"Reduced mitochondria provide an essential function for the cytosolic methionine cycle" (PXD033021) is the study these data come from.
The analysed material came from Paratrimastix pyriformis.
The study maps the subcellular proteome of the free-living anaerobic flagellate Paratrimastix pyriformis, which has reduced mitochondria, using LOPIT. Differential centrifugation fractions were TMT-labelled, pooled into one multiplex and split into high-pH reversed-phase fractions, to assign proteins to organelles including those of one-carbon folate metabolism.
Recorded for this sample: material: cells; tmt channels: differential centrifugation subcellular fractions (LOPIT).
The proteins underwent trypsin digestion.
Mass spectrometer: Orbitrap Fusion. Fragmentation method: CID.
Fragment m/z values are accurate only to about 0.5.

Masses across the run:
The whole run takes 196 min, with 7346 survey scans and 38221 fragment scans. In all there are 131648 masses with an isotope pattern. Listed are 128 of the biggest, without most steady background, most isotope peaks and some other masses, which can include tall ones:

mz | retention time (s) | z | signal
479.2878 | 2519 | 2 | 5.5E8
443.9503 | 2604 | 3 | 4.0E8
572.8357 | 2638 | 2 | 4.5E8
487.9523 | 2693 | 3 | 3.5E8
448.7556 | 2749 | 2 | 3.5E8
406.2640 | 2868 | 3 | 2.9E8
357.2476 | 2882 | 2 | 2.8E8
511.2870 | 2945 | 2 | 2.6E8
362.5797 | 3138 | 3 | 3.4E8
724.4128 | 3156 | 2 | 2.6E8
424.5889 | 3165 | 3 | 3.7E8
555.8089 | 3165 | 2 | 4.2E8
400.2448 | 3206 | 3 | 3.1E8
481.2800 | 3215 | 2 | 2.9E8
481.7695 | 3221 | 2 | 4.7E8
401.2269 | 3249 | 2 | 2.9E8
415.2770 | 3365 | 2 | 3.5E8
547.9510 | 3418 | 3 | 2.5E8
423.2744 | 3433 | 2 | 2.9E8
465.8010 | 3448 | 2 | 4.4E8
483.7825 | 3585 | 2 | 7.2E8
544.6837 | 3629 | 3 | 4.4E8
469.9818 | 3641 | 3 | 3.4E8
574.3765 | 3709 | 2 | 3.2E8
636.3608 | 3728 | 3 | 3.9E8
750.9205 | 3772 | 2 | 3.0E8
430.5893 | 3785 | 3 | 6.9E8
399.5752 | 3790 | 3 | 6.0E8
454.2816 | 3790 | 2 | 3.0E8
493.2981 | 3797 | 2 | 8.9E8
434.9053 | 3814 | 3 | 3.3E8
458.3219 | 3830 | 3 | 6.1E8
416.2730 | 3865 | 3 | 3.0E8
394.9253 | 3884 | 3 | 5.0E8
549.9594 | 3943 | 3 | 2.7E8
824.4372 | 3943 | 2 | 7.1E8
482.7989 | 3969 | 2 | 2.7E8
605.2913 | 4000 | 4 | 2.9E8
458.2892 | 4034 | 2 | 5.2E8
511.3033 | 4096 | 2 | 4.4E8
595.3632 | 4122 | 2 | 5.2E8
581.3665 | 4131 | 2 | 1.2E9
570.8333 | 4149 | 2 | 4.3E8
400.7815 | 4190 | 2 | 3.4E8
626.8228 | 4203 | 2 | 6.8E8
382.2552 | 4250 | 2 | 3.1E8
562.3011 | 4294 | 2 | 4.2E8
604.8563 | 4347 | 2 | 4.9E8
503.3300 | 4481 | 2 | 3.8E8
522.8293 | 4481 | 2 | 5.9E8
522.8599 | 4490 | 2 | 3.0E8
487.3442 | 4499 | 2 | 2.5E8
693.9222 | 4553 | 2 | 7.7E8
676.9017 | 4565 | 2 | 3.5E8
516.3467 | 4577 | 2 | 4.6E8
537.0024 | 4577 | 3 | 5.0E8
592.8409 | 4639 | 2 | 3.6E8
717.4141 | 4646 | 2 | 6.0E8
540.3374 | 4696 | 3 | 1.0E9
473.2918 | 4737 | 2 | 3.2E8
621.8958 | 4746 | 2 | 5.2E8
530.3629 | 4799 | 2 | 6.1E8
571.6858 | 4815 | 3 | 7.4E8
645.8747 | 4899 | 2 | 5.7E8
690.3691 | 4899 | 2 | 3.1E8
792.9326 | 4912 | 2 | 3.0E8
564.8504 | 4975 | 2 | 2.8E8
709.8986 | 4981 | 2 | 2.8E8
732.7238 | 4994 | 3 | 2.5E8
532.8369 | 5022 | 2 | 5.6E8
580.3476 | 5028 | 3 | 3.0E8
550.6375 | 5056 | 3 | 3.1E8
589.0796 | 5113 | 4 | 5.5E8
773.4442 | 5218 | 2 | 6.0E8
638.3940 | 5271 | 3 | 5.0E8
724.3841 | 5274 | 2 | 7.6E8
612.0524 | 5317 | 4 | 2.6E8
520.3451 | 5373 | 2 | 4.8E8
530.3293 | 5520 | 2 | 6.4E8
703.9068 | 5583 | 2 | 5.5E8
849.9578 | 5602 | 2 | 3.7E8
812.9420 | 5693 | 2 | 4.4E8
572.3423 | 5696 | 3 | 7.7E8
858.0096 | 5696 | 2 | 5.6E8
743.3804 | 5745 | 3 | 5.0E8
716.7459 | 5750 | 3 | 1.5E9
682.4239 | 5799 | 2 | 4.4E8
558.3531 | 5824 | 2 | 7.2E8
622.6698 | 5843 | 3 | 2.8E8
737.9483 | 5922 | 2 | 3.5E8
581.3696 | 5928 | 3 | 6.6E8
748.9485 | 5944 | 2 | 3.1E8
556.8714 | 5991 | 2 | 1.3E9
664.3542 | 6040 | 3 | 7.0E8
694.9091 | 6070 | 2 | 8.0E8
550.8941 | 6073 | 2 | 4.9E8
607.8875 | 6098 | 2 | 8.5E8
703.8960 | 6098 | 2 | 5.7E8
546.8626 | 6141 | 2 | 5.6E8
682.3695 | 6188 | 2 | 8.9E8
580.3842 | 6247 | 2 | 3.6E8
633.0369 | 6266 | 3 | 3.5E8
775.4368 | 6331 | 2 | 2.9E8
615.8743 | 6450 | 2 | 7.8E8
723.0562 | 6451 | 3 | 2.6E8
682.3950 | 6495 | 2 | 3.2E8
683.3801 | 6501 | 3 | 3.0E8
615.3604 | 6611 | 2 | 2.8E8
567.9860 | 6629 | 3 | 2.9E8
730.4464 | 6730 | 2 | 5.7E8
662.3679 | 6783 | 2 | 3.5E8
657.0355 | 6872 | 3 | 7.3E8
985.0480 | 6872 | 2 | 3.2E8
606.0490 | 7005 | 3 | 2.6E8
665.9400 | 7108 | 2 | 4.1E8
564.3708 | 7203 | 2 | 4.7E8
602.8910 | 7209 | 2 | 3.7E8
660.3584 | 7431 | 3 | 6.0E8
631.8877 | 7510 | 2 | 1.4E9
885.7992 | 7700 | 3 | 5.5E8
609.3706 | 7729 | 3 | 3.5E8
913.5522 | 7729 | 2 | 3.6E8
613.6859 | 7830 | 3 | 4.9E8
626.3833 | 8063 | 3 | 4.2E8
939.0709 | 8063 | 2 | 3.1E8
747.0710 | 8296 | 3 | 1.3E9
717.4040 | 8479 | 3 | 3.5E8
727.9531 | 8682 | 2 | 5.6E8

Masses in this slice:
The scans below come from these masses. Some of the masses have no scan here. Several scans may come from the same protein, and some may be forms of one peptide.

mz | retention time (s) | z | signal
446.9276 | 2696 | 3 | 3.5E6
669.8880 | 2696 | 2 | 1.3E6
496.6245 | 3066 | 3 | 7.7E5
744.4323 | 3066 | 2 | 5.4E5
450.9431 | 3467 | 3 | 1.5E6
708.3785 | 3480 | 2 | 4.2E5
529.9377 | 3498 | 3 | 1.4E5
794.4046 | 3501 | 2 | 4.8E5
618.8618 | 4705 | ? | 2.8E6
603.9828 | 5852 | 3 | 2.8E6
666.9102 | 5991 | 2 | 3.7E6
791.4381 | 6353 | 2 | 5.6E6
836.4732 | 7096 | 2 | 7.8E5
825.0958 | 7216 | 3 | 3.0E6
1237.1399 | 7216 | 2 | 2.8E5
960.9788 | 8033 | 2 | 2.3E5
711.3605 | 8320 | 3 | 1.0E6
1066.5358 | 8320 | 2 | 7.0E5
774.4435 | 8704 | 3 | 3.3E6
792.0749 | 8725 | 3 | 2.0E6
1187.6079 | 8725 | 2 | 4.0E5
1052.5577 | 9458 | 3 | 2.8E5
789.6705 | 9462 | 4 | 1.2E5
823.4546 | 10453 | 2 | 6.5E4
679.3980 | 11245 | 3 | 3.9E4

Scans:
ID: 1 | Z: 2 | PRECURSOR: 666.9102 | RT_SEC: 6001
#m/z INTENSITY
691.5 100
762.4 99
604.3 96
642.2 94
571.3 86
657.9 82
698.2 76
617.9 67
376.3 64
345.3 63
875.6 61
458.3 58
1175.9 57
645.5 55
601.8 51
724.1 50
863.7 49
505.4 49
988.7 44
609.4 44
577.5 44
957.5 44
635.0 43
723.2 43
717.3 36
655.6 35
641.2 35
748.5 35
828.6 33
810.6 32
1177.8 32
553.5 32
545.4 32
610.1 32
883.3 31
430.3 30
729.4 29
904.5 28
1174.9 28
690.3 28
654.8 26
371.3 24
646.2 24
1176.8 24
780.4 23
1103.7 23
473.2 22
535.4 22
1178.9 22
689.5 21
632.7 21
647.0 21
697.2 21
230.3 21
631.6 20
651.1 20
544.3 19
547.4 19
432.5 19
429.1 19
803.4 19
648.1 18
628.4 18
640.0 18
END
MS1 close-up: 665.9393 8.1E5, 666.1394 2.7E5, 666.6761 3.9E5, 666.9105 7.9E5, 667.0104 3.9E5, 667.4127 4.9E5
Peak labels:
691.5: y4+
762.4: y5+
604.3: y3+
571.3: b3+
657.9: precursor-H2O++
376.3: y1+
345.3: b1+
875.6: y6+
458.3: b2+
505.4: y2+
988.7: y7+
957.5: b7+
828.6: b6+
430.3: a2+
729.4: b5+
Suggested sequence: (tmt)-DILASVEK(tmt)
Certainty: high, 99%

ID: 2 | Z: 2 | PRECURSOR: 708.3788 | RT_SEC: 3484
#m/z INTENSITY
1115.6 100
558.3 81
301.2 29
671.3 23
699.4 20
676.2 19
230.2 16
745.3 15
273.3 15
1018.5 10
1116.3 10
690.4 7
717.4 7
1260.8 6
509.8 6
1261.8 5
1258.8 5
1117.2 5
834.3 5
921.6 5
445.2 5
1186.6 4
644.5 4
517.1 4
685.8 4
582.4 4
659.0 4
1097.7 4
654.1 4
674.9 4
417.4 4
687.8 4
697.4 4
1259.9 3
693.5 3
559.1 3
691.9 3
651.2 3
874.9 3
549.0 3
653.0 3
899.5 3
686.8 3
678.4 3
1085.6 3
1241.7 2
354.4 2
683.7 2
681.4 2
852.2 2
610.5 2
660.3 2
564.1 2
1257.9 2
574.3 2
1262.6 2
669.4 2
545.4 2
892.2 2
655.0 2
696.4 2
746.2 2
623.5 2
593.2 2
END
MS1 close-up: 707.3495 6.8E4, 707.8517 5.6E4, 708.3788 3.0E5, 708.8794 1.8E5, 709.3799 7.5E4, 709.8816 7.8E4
Peak labels:
1115.6: y11+
558.3: y11++
301.2: b1+
671.3: y7+
699.4: precursor-H2O++
745.3: b5+
273.3: a1+
1018.5: y10+
717.4: a5+
509.8: y10++
834.3: y8+
517.1: y5+
582.4: b4+
899.5: b7+
1241.7: b11+
574.3: y6+
746.2: b5+ iso1
Suggested sequence: (tmt)-APPSYPGPSASR
Certainty: high, 99%

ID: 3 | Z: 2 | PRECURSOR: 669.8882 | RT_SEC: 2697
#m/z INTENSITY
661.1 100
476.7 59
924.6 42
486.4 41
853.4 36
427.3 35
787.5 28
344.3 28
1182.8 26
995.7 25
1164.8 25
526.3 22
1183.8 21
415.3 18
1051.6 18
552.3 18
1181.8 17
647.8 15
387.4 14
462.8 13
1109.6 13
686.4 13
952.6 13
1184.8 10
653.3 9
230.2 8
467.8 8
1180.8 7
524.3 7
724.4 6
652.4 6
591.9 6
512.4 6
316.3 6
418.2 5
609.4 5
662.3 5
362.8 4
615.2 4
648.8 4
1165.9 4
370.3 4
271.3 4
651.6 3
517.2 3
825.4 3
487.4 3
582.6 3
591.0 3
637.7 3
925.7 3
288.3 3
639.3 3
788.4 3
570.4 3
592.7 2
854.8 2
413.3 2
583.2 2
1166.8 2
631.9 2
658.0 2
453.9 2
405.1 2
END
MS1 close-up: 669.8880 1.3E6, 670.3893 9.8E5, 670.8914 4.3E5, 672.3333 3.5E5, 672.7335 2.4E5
Peak labels:
661.1: precursor-H2O++
476.7: b7++
924.6: y8+
486.4: y4+
853.4: b6+
427.3: b6++
787.5: y7+
344.3: b1+
995.7: y9+
1164.8: b9+
526.3: b8++
415.3: b2+
1051.6: b8+
552.3: b3+
387.4: y3+
462.8: y8++
686.4: y6+
952.6: b7+
653.3: b4+
524.3: a3+
724.4: b5+
316.3: a1+
1165.9: b9+ iso1
370.3: y3-NH3+
271.3: y2-NH3+
487.4: y4+ iso1
925.7: y8+ iso1
288.3: y2+
788.4: y7+ iso1
Suggested sequence: (tmt)-NAHTAEVVIR
Certainty: high, 99%

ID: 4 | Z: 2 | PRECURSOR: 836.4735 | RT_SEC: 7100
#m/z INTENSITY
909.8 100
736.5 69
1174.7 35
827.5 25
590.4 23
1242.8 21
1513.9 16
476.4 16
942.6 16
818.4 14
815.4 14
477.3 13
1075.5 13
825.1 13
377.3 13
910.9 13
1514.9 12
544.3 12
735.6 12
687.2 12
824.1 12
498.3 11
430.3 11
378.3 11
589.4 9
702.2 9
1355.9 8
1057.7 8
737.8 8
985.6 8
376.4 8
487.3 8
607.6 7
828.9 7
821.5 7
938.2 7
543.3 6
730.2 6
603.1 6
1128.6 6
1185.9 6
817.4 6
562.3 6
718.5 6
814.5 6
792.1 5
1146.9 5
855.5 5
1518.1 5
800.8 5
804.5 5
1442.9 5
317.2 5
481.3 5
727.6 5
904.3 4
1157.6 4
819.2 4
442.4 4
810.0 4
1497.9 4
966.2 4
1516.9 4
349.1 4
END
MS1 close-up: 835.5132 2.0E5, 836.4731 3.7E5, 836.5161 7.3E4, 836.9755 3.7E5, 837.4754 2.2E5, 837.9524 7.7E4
Peak labels:
1174.7: b11+
827.5: precursor-H2O++
1242.8: y13+
942.6: y10+
1075.5: b10+
544.3: b4+
498.3: y4+
430.3: b2+
702.2: a5+
1355.9: y14+
1057.7: b10-H2O+
487.3: b3+
730.2: b5+
1128.6: y11+
817.4: b6+
855.5: y9+
317.2: b1+
481.3: y4-NH3+
1497.9: b14+
Suggested sequence: (tmt)-SLGGWSSGGGVPLLR
Certainty: high, 99%

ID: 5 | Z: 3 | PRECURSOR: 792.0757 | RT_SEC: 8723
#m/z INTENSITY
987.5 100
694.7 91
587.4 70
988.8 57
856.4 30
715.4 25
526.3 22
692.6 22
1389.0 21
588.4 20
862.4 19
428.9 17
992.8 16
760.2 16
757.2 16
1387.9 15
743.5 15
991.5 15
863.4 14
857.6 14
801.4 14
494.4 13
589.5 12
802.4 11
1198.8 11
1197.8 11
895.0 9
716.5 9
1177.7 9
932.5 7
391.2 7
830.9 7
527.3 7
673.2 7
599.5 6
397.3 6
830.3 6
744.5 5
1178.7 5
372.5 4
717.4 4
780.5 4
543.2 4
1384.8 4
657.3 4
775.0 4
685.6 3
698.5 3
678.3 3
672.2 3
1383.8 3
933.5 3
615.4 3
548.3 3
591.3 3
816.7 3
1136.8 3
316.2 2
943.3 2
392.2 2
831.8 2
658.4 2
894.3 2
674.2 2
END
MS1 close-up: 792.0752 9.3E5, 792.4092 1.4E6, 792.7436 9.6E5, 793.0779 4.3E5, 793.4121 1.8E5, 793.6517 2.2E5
Peak labels:
987.5: b8+
694.7: y11++
587.4: y5+
856.4: b7+
715.4: y6+
692.6: b11++
588.4: y5+ iso1
862.4: y7+
428.9: b7++
992.8: b16++
760.2: y12++
757.2: b12++
743.5: b6+
991.5: y8+
857.6: b7+ iso1
494.4: b8++
1197.8: b10+
716.5: y6+ iso1
1177.7: y9+
391.2: y3+
599.5: b10++
744.5: b6+ iso1
1178.7: y9+ iso1
672.2: b5+
1383.8: b11+
615.4: b4+
816.7: y13++
392.2: y3+ iso1
Suggested sequence: (tmt)-QAGEGALMPLWEFQPVTDR
Certainty: high, 99%

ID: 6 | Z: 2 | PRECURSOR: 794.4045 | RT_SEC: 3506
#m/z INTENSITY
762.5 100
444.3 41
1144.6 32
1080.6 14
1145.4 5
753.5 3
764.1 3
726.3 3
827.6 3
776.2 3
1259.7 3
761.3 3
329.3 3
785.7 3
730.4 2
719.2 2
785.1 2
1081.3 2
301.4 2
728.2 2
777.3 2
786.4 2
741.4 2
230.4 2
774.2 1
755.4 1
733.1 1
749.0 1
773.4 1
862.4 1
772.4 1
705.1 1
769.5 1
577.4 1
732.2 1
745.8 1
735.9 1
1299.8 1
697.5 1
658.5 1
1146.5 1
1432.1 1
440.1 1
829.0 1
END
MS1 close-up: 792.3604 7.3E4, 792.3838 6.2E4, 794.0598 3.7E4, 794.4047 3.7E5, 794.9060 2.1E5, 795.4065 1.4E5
Peak labels:
444.3: b2+
1144.6: y10+
1145.4: y10+ iso1
726.3: b5+
827.6: b6+
1259.7: y11+
761.3: y6+
329.3: b1+
785.7: precursor-H2O++
301.4: a1+
Suggested sequence: (tmt)-VDPGQTPM(ox)EVNR
Certainty: fairly high, 90%

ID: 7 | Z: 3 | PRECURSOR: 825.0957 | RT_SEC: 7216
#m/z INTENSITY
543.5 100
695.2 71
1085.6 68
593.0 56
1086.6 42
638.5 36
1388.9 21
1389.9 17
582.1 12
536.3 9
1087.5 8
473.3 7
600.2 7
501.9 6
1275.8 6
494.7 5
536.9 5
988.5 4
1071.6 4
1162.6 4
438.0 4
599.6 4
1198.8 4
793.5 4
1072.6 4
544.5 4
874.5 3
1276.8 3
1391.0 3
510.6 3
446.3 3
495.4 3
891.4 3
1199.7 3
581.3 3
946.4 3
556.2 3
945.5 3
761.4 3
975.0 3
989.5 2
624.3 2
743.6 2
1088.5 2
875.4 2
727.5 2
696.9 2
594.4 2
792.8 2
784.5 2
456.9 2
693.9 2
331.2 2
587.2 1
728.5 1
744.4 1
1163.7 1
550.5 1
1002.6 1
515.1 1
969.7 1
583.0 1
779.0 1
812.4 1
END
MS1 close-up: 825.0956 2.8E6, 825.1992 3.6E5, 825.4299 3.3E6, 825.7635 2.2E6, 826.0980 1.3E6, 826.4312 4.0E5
Peak labels:
543.5: y7++
695.2: b11++
1085.6: y7+
1086.6: y7+ iso1
638.5: b10++
1388.9: b11+
1389.9: b11+ iso1
582.1: b9++
536.3: y2+
1275.8: b10+
988.5: y6+
1162.6: b9+
1198.8: y8+
1276.8: b10+ iso1
446.3: y5++
891.4: y5+
1199.7: y8+ iso1
945.5: b7+
761.4: b5+
989.5: y6+ iso1
1163.7: b9+ iso1
Suggested sequence: (tmt)-STEDVLAGC(cam)ILPPPEEC(cam)K(tmt)
Certainty: high, 99%

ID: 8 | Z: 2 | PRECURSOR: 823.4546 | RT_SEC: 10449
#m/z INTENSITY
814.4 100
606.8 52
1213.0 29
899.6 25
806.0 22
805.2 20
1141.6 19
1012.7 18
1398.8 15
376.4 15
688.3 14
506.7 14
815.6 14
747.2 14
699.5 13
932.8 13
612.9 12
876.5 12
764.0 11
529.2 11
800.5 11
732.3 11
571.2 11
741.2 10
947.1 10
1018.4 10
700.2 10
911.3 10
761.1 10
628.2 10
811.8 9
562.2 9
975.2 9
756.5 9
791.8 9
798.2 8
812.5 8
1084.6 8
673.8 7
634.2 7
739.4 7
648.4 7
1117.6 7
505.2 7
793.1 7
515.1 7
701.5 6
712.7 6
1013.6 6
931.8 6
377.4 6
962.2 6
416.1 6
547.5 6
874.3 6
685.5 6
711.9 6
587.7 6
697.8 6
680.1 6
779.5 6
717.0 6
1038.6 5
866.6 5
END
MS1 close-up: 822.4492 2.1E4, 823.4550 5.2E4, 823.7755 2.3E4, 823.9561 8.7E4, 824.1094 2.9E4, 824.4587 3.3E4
Peak labels: none made
Suggested sequence: unknown

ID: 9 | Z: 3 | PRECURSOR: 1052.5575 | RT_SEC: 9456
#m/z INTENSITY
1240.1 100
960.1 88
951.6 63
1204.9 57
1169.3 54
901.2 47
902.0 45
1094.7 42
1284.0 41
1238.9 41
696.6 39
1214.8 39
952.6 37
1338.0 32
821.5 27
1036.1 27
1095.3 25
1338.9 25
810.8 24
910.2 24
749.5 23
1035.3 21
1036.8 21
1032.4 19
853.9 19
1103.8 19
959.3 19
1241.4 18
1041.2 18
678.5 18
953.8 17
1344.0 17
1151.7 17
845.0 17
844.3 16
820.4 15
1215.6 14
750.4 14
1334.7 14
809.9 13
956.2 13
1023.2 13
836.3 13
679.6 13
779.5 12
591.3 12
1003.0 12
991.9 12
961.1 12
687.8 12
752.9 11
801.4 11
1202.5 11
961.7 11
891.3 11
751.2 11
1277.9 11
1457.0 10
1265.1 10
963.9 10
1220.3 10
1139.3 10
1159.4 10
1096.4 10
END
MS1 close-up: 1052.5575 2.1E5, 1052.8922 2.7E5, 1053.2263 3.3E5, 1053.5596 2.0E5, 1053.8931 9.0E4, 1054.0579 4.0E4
Peak labels:
1240.1: b21++
951.6: y9+
901.2: b14-H2O++
1238.9: y12+
696.6: b10++
952.6: y9+ iso1
1338.0: y13+
910.2: b14++
749.5: y7+
678.5: y6+
1151.7: y11+
820.4: y8+
750.4: y7+ iso1
591.3: y5+
Suggested sequence: (tmt)-LHLENPSQQDINSLVSTVMAASTTTLR
Certainty: high, 99%

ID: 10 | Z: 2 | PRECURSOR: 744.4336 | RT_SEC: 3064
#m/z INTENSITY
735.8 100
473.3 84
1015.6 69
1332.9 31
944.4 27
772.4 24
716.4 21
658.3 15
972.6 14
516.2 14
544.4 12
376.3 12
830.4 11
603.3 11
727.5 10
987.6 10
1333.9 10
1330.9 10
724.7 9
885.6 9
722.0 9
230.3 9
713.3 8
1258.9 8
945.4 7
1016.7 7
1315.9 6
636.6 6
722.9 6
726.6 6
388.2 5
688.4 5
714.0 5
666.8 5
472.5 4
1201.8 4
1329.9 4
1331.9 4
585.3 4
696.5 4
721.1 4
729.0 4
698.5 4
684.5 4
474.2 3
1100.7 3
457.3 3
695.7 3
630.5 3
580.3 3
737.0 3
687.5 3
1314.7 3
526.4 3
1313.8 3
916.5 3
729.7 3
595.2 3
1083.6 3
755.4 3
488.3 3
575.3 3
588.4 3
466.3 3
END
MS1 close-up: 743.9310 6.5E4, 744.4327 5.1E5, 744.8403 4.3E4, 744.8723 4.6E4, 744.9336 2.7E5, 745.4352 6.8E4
Peak labels:
735.8: precursor-H2O++
473.3: y2+
1015.6: b8+
944.4: b7+
772.4: y5+
716.4: b5+
658.3: y4+
972.6: y7+
516.2: b3+
544.4: y3+
376.3: y1+
830.4: b6+
603.3: b4+
987.6: a8+
885.6: y6+
945.4: b7+ iso1
1016.7: b8+ iso1
388.2: b2+
688.4: a5+
1201.8: y9+
585.3: b4-H2O+
698.5: b5-H2O+
474.2: y2+ iso1
1100.7: y8+
526.4: y3-H2O+
916.5: a7+
1083.6: y8-NH3+
755.4: y5-NH3+
488.3: a3+
575.3: a4+
Suggested sequence: (tmt)-GTQSINNAPK(tmt)
Certainty: high, 99%

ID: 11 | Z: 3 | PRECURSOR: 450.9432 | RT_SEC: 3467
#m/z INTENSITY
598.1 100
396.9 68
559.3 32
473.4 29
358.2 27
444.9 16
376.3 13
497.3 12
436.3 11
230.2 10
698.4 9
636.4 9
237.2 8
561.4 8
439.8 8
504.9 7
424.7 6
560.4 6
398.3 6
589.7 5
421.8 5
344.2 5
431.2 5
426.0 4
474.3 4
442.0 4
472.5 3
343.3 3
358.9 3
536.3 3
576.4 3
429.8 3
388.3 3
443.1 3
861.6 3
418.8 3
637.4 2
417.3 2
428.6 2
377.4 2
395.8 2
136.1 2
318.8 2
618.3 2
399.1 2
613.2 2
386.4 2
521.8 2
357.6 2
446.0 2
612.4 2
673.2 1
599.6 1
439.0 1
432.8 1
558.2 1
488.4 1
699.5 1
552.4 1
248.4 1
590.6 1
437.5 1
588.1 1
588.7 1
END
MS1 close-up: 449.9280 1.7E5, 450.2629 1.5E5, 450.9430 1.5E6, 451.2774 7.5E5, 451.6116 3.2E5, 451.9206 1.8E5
Peak labels:
396.9: y4++
559.3: b3+
473.4: y2+
358.2: b4++ or y1-H2O+
376.3: y1+
698.4: b4-NH3+
636.4: y3+
237.2: y2++
439.8: b5++
504.9: y6++
560.4: b3+ iso1
474.3: y2+ iso1
343.3: b1+
637.4: y3+ iso1
377.4: y1+ iso1
699.5: b4-NH3+ iso1
Suggested sequence: (tmt)-LTDRYPK(tmt)
Certainty: fairly high, 95%

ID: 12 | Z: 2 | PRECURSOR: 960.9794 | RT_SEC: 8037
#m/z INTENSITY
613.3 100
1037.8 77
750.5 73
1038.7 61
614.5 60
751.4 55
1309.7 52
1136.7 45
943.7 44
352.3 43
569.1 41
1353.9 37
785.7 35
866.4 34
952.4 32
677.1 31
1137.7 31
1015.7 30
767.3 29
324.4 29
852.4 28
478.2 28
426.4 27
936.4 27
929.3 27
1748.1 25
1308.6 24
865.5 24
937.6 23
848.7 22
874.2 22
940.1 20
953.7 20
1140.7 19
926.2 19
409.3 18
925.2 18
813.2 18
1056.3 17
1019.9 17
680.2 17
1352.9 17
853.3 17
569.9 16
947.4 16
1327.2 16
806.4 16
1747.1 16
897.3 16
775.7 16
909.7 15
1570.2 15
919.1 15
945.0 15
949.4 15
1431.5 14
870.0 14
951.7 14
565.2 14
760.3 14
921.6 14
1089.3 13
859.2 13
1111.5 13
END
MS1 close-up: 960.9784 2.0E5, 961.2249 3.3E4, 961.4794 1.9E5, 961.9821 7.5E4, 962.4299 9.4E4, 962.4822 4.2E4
Peak labels: none made
Suggested sequence: no peptide assigned

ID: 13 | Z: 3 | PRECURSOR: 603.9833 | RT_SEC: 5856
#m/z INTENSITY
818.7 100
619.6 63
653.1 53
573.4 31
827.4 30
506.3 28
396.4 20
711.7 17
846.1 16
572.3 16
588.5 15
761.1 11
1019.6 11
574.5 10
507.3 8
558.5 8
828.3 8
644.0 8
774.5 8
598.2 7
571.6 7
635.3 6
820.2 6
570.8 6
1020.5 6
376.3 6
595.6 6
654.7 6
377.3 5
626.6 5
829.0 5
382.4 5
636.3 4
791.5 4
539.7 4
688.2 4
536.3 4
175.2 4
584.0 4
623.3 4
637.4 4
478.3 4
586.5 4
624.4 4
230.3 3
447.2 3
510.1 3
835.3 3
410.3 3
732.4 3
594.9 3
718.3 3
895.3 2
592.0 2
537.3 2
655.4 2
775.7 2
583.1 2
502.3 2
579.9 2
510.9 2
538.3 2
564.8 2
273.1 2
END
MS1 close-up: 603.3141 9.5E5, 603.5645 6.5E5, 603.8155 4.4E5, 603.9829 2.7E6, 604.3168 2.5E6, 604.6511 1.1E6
Peak labels:
818.7: b12++
619.6: b8++
653.1: y11++
573.4: y5+
506.3: b2+
396.4: b4++
711.7: b10++
588.5: y10++
761.1: b11++
1019.6: y9+
574.5: y5+ iso1
507.3: b2+ iso1
635.3: b3+
1020.5: y9+ iso1
791.5: b4+
175.2: y1+
478.3: a2+
835.3: y7+
502.3: y4+
Suggested sequence: (tmt)-FEERPSFDALVDR
Certainty: high, 99%

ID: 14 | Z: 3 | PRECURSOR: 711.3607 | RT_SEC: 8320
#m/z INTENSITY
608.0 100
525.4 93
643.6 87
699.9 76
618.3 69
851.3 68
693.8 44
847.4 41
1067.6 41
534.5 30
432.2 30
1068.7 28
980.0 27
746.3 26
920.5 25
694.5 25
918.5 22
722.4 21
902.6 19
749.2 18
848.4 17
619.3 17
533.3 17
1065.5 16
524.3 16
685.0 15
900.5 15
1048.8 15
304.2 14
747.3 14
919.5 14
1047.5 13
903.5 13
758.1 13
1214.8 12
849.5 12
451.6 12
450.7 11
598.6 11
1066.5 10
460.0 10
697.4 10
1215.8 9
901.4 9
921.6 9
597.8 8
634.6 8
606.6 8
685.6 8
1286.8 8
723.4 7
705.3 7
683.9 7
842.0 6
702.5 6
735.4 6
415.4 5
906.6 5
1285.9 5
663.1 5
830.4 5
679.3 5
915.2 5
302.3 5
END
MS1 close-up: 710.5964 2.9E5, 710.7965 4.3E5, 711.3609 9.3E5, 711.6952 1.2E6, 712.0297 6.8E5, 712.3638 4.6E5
Peak labels:
608.0: b8++
525.4: b7-H2O++
643.6: b9++
618.3: y4+
851.3: b12++
693.8: b10++
847.4: y6+
1067.6: b7+
534.5: b7++
432.2: y3+
1068.7: b7+ iso1
746.3: y5+
920.5: b6+
918.5: y7+
722.4: b4+
848.4: y6+ iso1
619.3: y4+ iso1
533.3: y8++
1065.5: y8+
524.3: y8-H2O++
685.0: b10-H2O++
900.5: y7-H2O+
304.2: y2+
747.3: y5+ iso1
919.5: y7+ iso1
1047.5: y8-H2O+
758.1: b11++
1214.8: b8+
450.7: y7-H2O++
1066.5: y8+ iso1
460.0: y7++
1215.8: b8+ iso1
901.4: y7-H2O+ iso1
921.6: b6+ iso1
597.8: y9-H2O++
634.6: b9-H2O++
723.4: b4+ iso1
842.0: b12-H2O++
1285.9: b9+
830.4: y6-NH3+
915.2: b13++
Suggested sequence: (tmt)-LYTDPTFFATQWQER
Certainty: high, 99%

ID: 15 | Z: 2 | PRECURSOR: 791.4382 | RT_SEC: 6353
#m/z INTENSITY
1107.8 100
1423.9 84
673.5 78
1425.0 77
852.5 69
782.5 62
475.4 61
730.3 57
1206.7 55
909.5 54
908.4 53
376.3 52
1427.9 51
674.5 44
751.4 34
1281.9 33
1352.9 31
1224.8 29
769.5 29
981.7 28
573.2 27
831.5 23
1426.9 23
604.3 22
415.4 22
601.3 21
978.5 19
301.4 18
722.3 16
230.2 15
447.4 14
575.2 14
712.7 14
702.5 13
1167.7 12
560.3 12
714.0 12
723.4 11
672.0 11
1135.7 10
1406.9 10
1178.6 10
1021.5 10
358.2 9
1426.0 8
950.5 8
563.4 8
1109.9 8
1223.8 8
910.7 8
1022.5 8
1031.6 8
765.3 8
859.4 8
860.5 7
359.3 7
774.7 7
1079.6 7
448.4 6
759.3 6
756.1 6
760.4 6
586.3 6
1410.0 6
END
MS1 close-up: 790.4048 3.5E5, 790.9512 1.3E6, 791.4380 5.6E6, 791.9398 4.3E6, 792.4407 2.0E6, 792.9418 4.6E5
Peak labels:
1107.8: b8+
852.5: y5+
782.5: precursor-H2O++
475.4: y2+
730.3: b5+
1206.7: b9+
376.3: y1+
751.4: y4+
1281.9: y9+
1224.8: y8+
981.7: y6+
831.5: b6+
604.3: y3+
415.4: b3+
601.3: b4+
978.5: b7+
301.4: b1+
702.5: a5+
1167.7: y7+
358.2: b2+
1079.6: a8+
586.3: y3-H2O+
Suggested sequence: (tmt)-AGGWETFEVK(tmt)
Certainty: high, 99%

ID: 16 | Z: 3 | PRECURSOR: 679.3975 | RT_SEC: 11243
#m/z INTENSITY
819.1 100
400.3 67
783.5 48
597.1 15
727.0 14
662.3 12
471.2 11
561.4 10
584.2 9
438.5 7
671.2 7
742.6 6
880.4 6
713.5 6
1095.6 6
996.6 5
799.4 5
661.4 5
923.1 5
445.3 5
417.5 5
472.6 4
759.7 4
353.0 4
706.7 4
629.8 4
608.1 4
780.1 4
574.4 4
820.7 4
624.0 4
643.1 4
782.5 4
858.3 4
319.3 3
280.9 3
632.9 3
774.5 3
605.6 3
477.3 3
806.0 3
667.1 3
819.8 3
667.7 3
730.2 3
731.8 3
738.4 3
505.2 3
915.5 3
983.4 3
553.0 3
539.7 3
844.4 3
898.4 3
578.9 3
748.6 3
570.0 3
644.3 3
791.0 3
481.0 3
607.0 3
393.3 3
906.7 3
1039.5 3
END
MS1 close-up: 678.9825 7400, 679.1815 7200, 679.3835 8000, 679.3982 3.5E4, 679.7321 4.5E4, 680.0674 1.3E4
Peak labels:
819.1: b13++
400.3: y4+
783.5: b12++
597.1: b9++
727.0: b11++
662.3: b10++
471.2: y5+
561.4: b8++
584.2: y6+
880.4: b6+
713.5: y7+
915.5: y9+
844.4: y8+
578.9: y11++
Suggested sequence: (tmt)-DPIVILQLAMEIAPAGR
Certainty: fairly high, 90%

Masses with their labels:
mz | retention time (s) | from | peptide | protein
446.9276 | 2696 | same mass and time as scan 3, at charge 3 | (tmt)-NAHTAEVVIR | cAMP-dependent protein kinase type I regulatory subunit (A0ABQ8UAK6)
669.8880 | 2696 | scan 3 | (tmt)-NAHTAEVVIR | cAMP-dependent protein kinase type I regulatory subunit (A0ABQ8UAK6)
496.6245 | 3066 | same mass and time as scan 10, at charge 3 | (tmt)-GTQSINNAPK(tmt) | Tubulin gamma chain (A0ABQ8UFI4)
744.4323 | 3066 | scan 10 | (tmt)-GTQSINNAPK(tmt) | Tubulin gamma chain (A0ABQ8UFI4)
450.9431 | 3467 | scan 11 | (tmt)-LTDRYPK(tmt) | Tubulin gamma chain (A0ABQ8UFI4)
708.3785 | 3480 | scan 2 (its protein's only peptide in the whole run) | (tmt)-APPSYPGPSASR | RRM domain-containing protein (A0ABQ8UU42) (rests on one peptide)
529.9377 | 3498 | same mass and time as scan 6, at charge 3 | (tmt)-VDPGQTPM(ox)EVNR | cAMP-dependent protein kinase type I regulatory subunit (A0ABQ8UAK6)
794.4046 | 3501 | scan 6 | (tmt)-VDPGQTPM(ox)EVNR | cAMP-dependent protein kinase type I regulatory subunit (A0ABQ8UAK6)
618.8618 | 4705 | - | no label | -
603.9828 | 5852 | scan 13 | (tmt)-FEERPSFDALVDR | PB1 domain-containing protein (A0ABQ8UR45)
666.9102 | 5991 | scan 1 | (tmt)-DILASVEK(tmt) | PB1 domain-containing protein (A0ABQ8UR45)
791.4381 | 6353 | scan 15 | (tmt)-AGGWETFEVK(tmt) | Fascin-like domain-containing protein (A0ABQ8UF56)
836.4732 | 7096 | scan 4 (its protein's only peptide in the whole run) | (tmt)-SLGGWSSGGGVPLLR | GPI transamidase component PIG-T (A0ABQ8ULI0) (rests on one peptide)
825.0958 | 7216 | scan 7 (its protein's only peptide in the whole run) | (tmt)-STEDVLAGC(cam)ILPPPEEC(cam)K(tmt) | Proteasome activator protein (A0ABQ8UU96) (rests on one peptide)
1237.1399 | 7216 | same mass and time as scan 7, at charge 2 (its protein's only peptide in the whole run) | (tmt)-STEDVLAGC(cam)ILPPPEEC(cam)K(tmt) | Proteasome activator protein (A0ABQ8UU96) (rests on one peptide)
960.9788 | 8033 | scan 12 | no label | -
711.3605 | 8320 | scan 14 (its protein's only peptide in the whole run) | (tmt)-LYTDPTFFATQWQER | WH2 domain-containing protein (A0ABQ8UQZ8) (rests on one peptide)
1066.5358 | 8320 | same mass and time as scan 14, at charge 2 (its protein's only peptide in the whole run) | (tmt)-LYTDPTFFATQWQER | WH2 domain-containing protein (A0ABQ8UQZ8) (rests on one peptide)
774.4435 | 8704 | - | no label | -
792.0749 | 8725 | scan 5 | (tmt)-QAGEGALMPLWEFQPVTDR | Tubulin gamma chain (A0ABQ8UFI4)
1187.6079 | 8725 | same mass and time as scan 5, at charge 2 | (tmt)-QAGEGALMPLWEFQPVTDR | Tubulin gamma chain (A0ABQ8UFI4)
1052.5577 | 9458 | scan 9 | (tmt)-LHLENPSQQDINSLVSTVMAASTTTLR | Tubulin gamma chain (A0ABQ8UFI4)
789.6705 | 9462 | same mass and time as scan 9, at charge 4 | (tmt)-LHLENPSQQDINSLVSTVMAASTTTLR | Tubulin gamma chain (A0ABQ8UFI4)
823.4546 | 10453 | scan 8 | no label | -
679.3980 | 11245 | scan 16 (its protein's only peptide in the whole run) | (tmt)-DPIVILQLAMEIAPAGR | Down syndrome critical region protein 3 (DSCR3) (A0ABQ8UVG4) (rests on one peptide)

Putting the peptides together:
- Scans 1 and 13: 2 peptides of PB1 domain-containing protein (PAPYR_3036, A0ABQ8UR45). These scans cover residues 36-48 and 106-113 of its 451 residues.
- Scans 3 and 6: 2 peptides of cAMP-dependent protein kinase type I regulatory subunit (PAPYR_9210, A0ABQ8UAK6). These scans cover residues 168-177 and 320-331 of its 396 residues.
- Scans 5, 9, 10 and 11: 4 peptides of Tubulin gamma chain (PAPYR_7514, A0ABQ8UFI4). These scans cover residues 157-163, 217-243, 641-650 and 777-795 of its 1318 residues.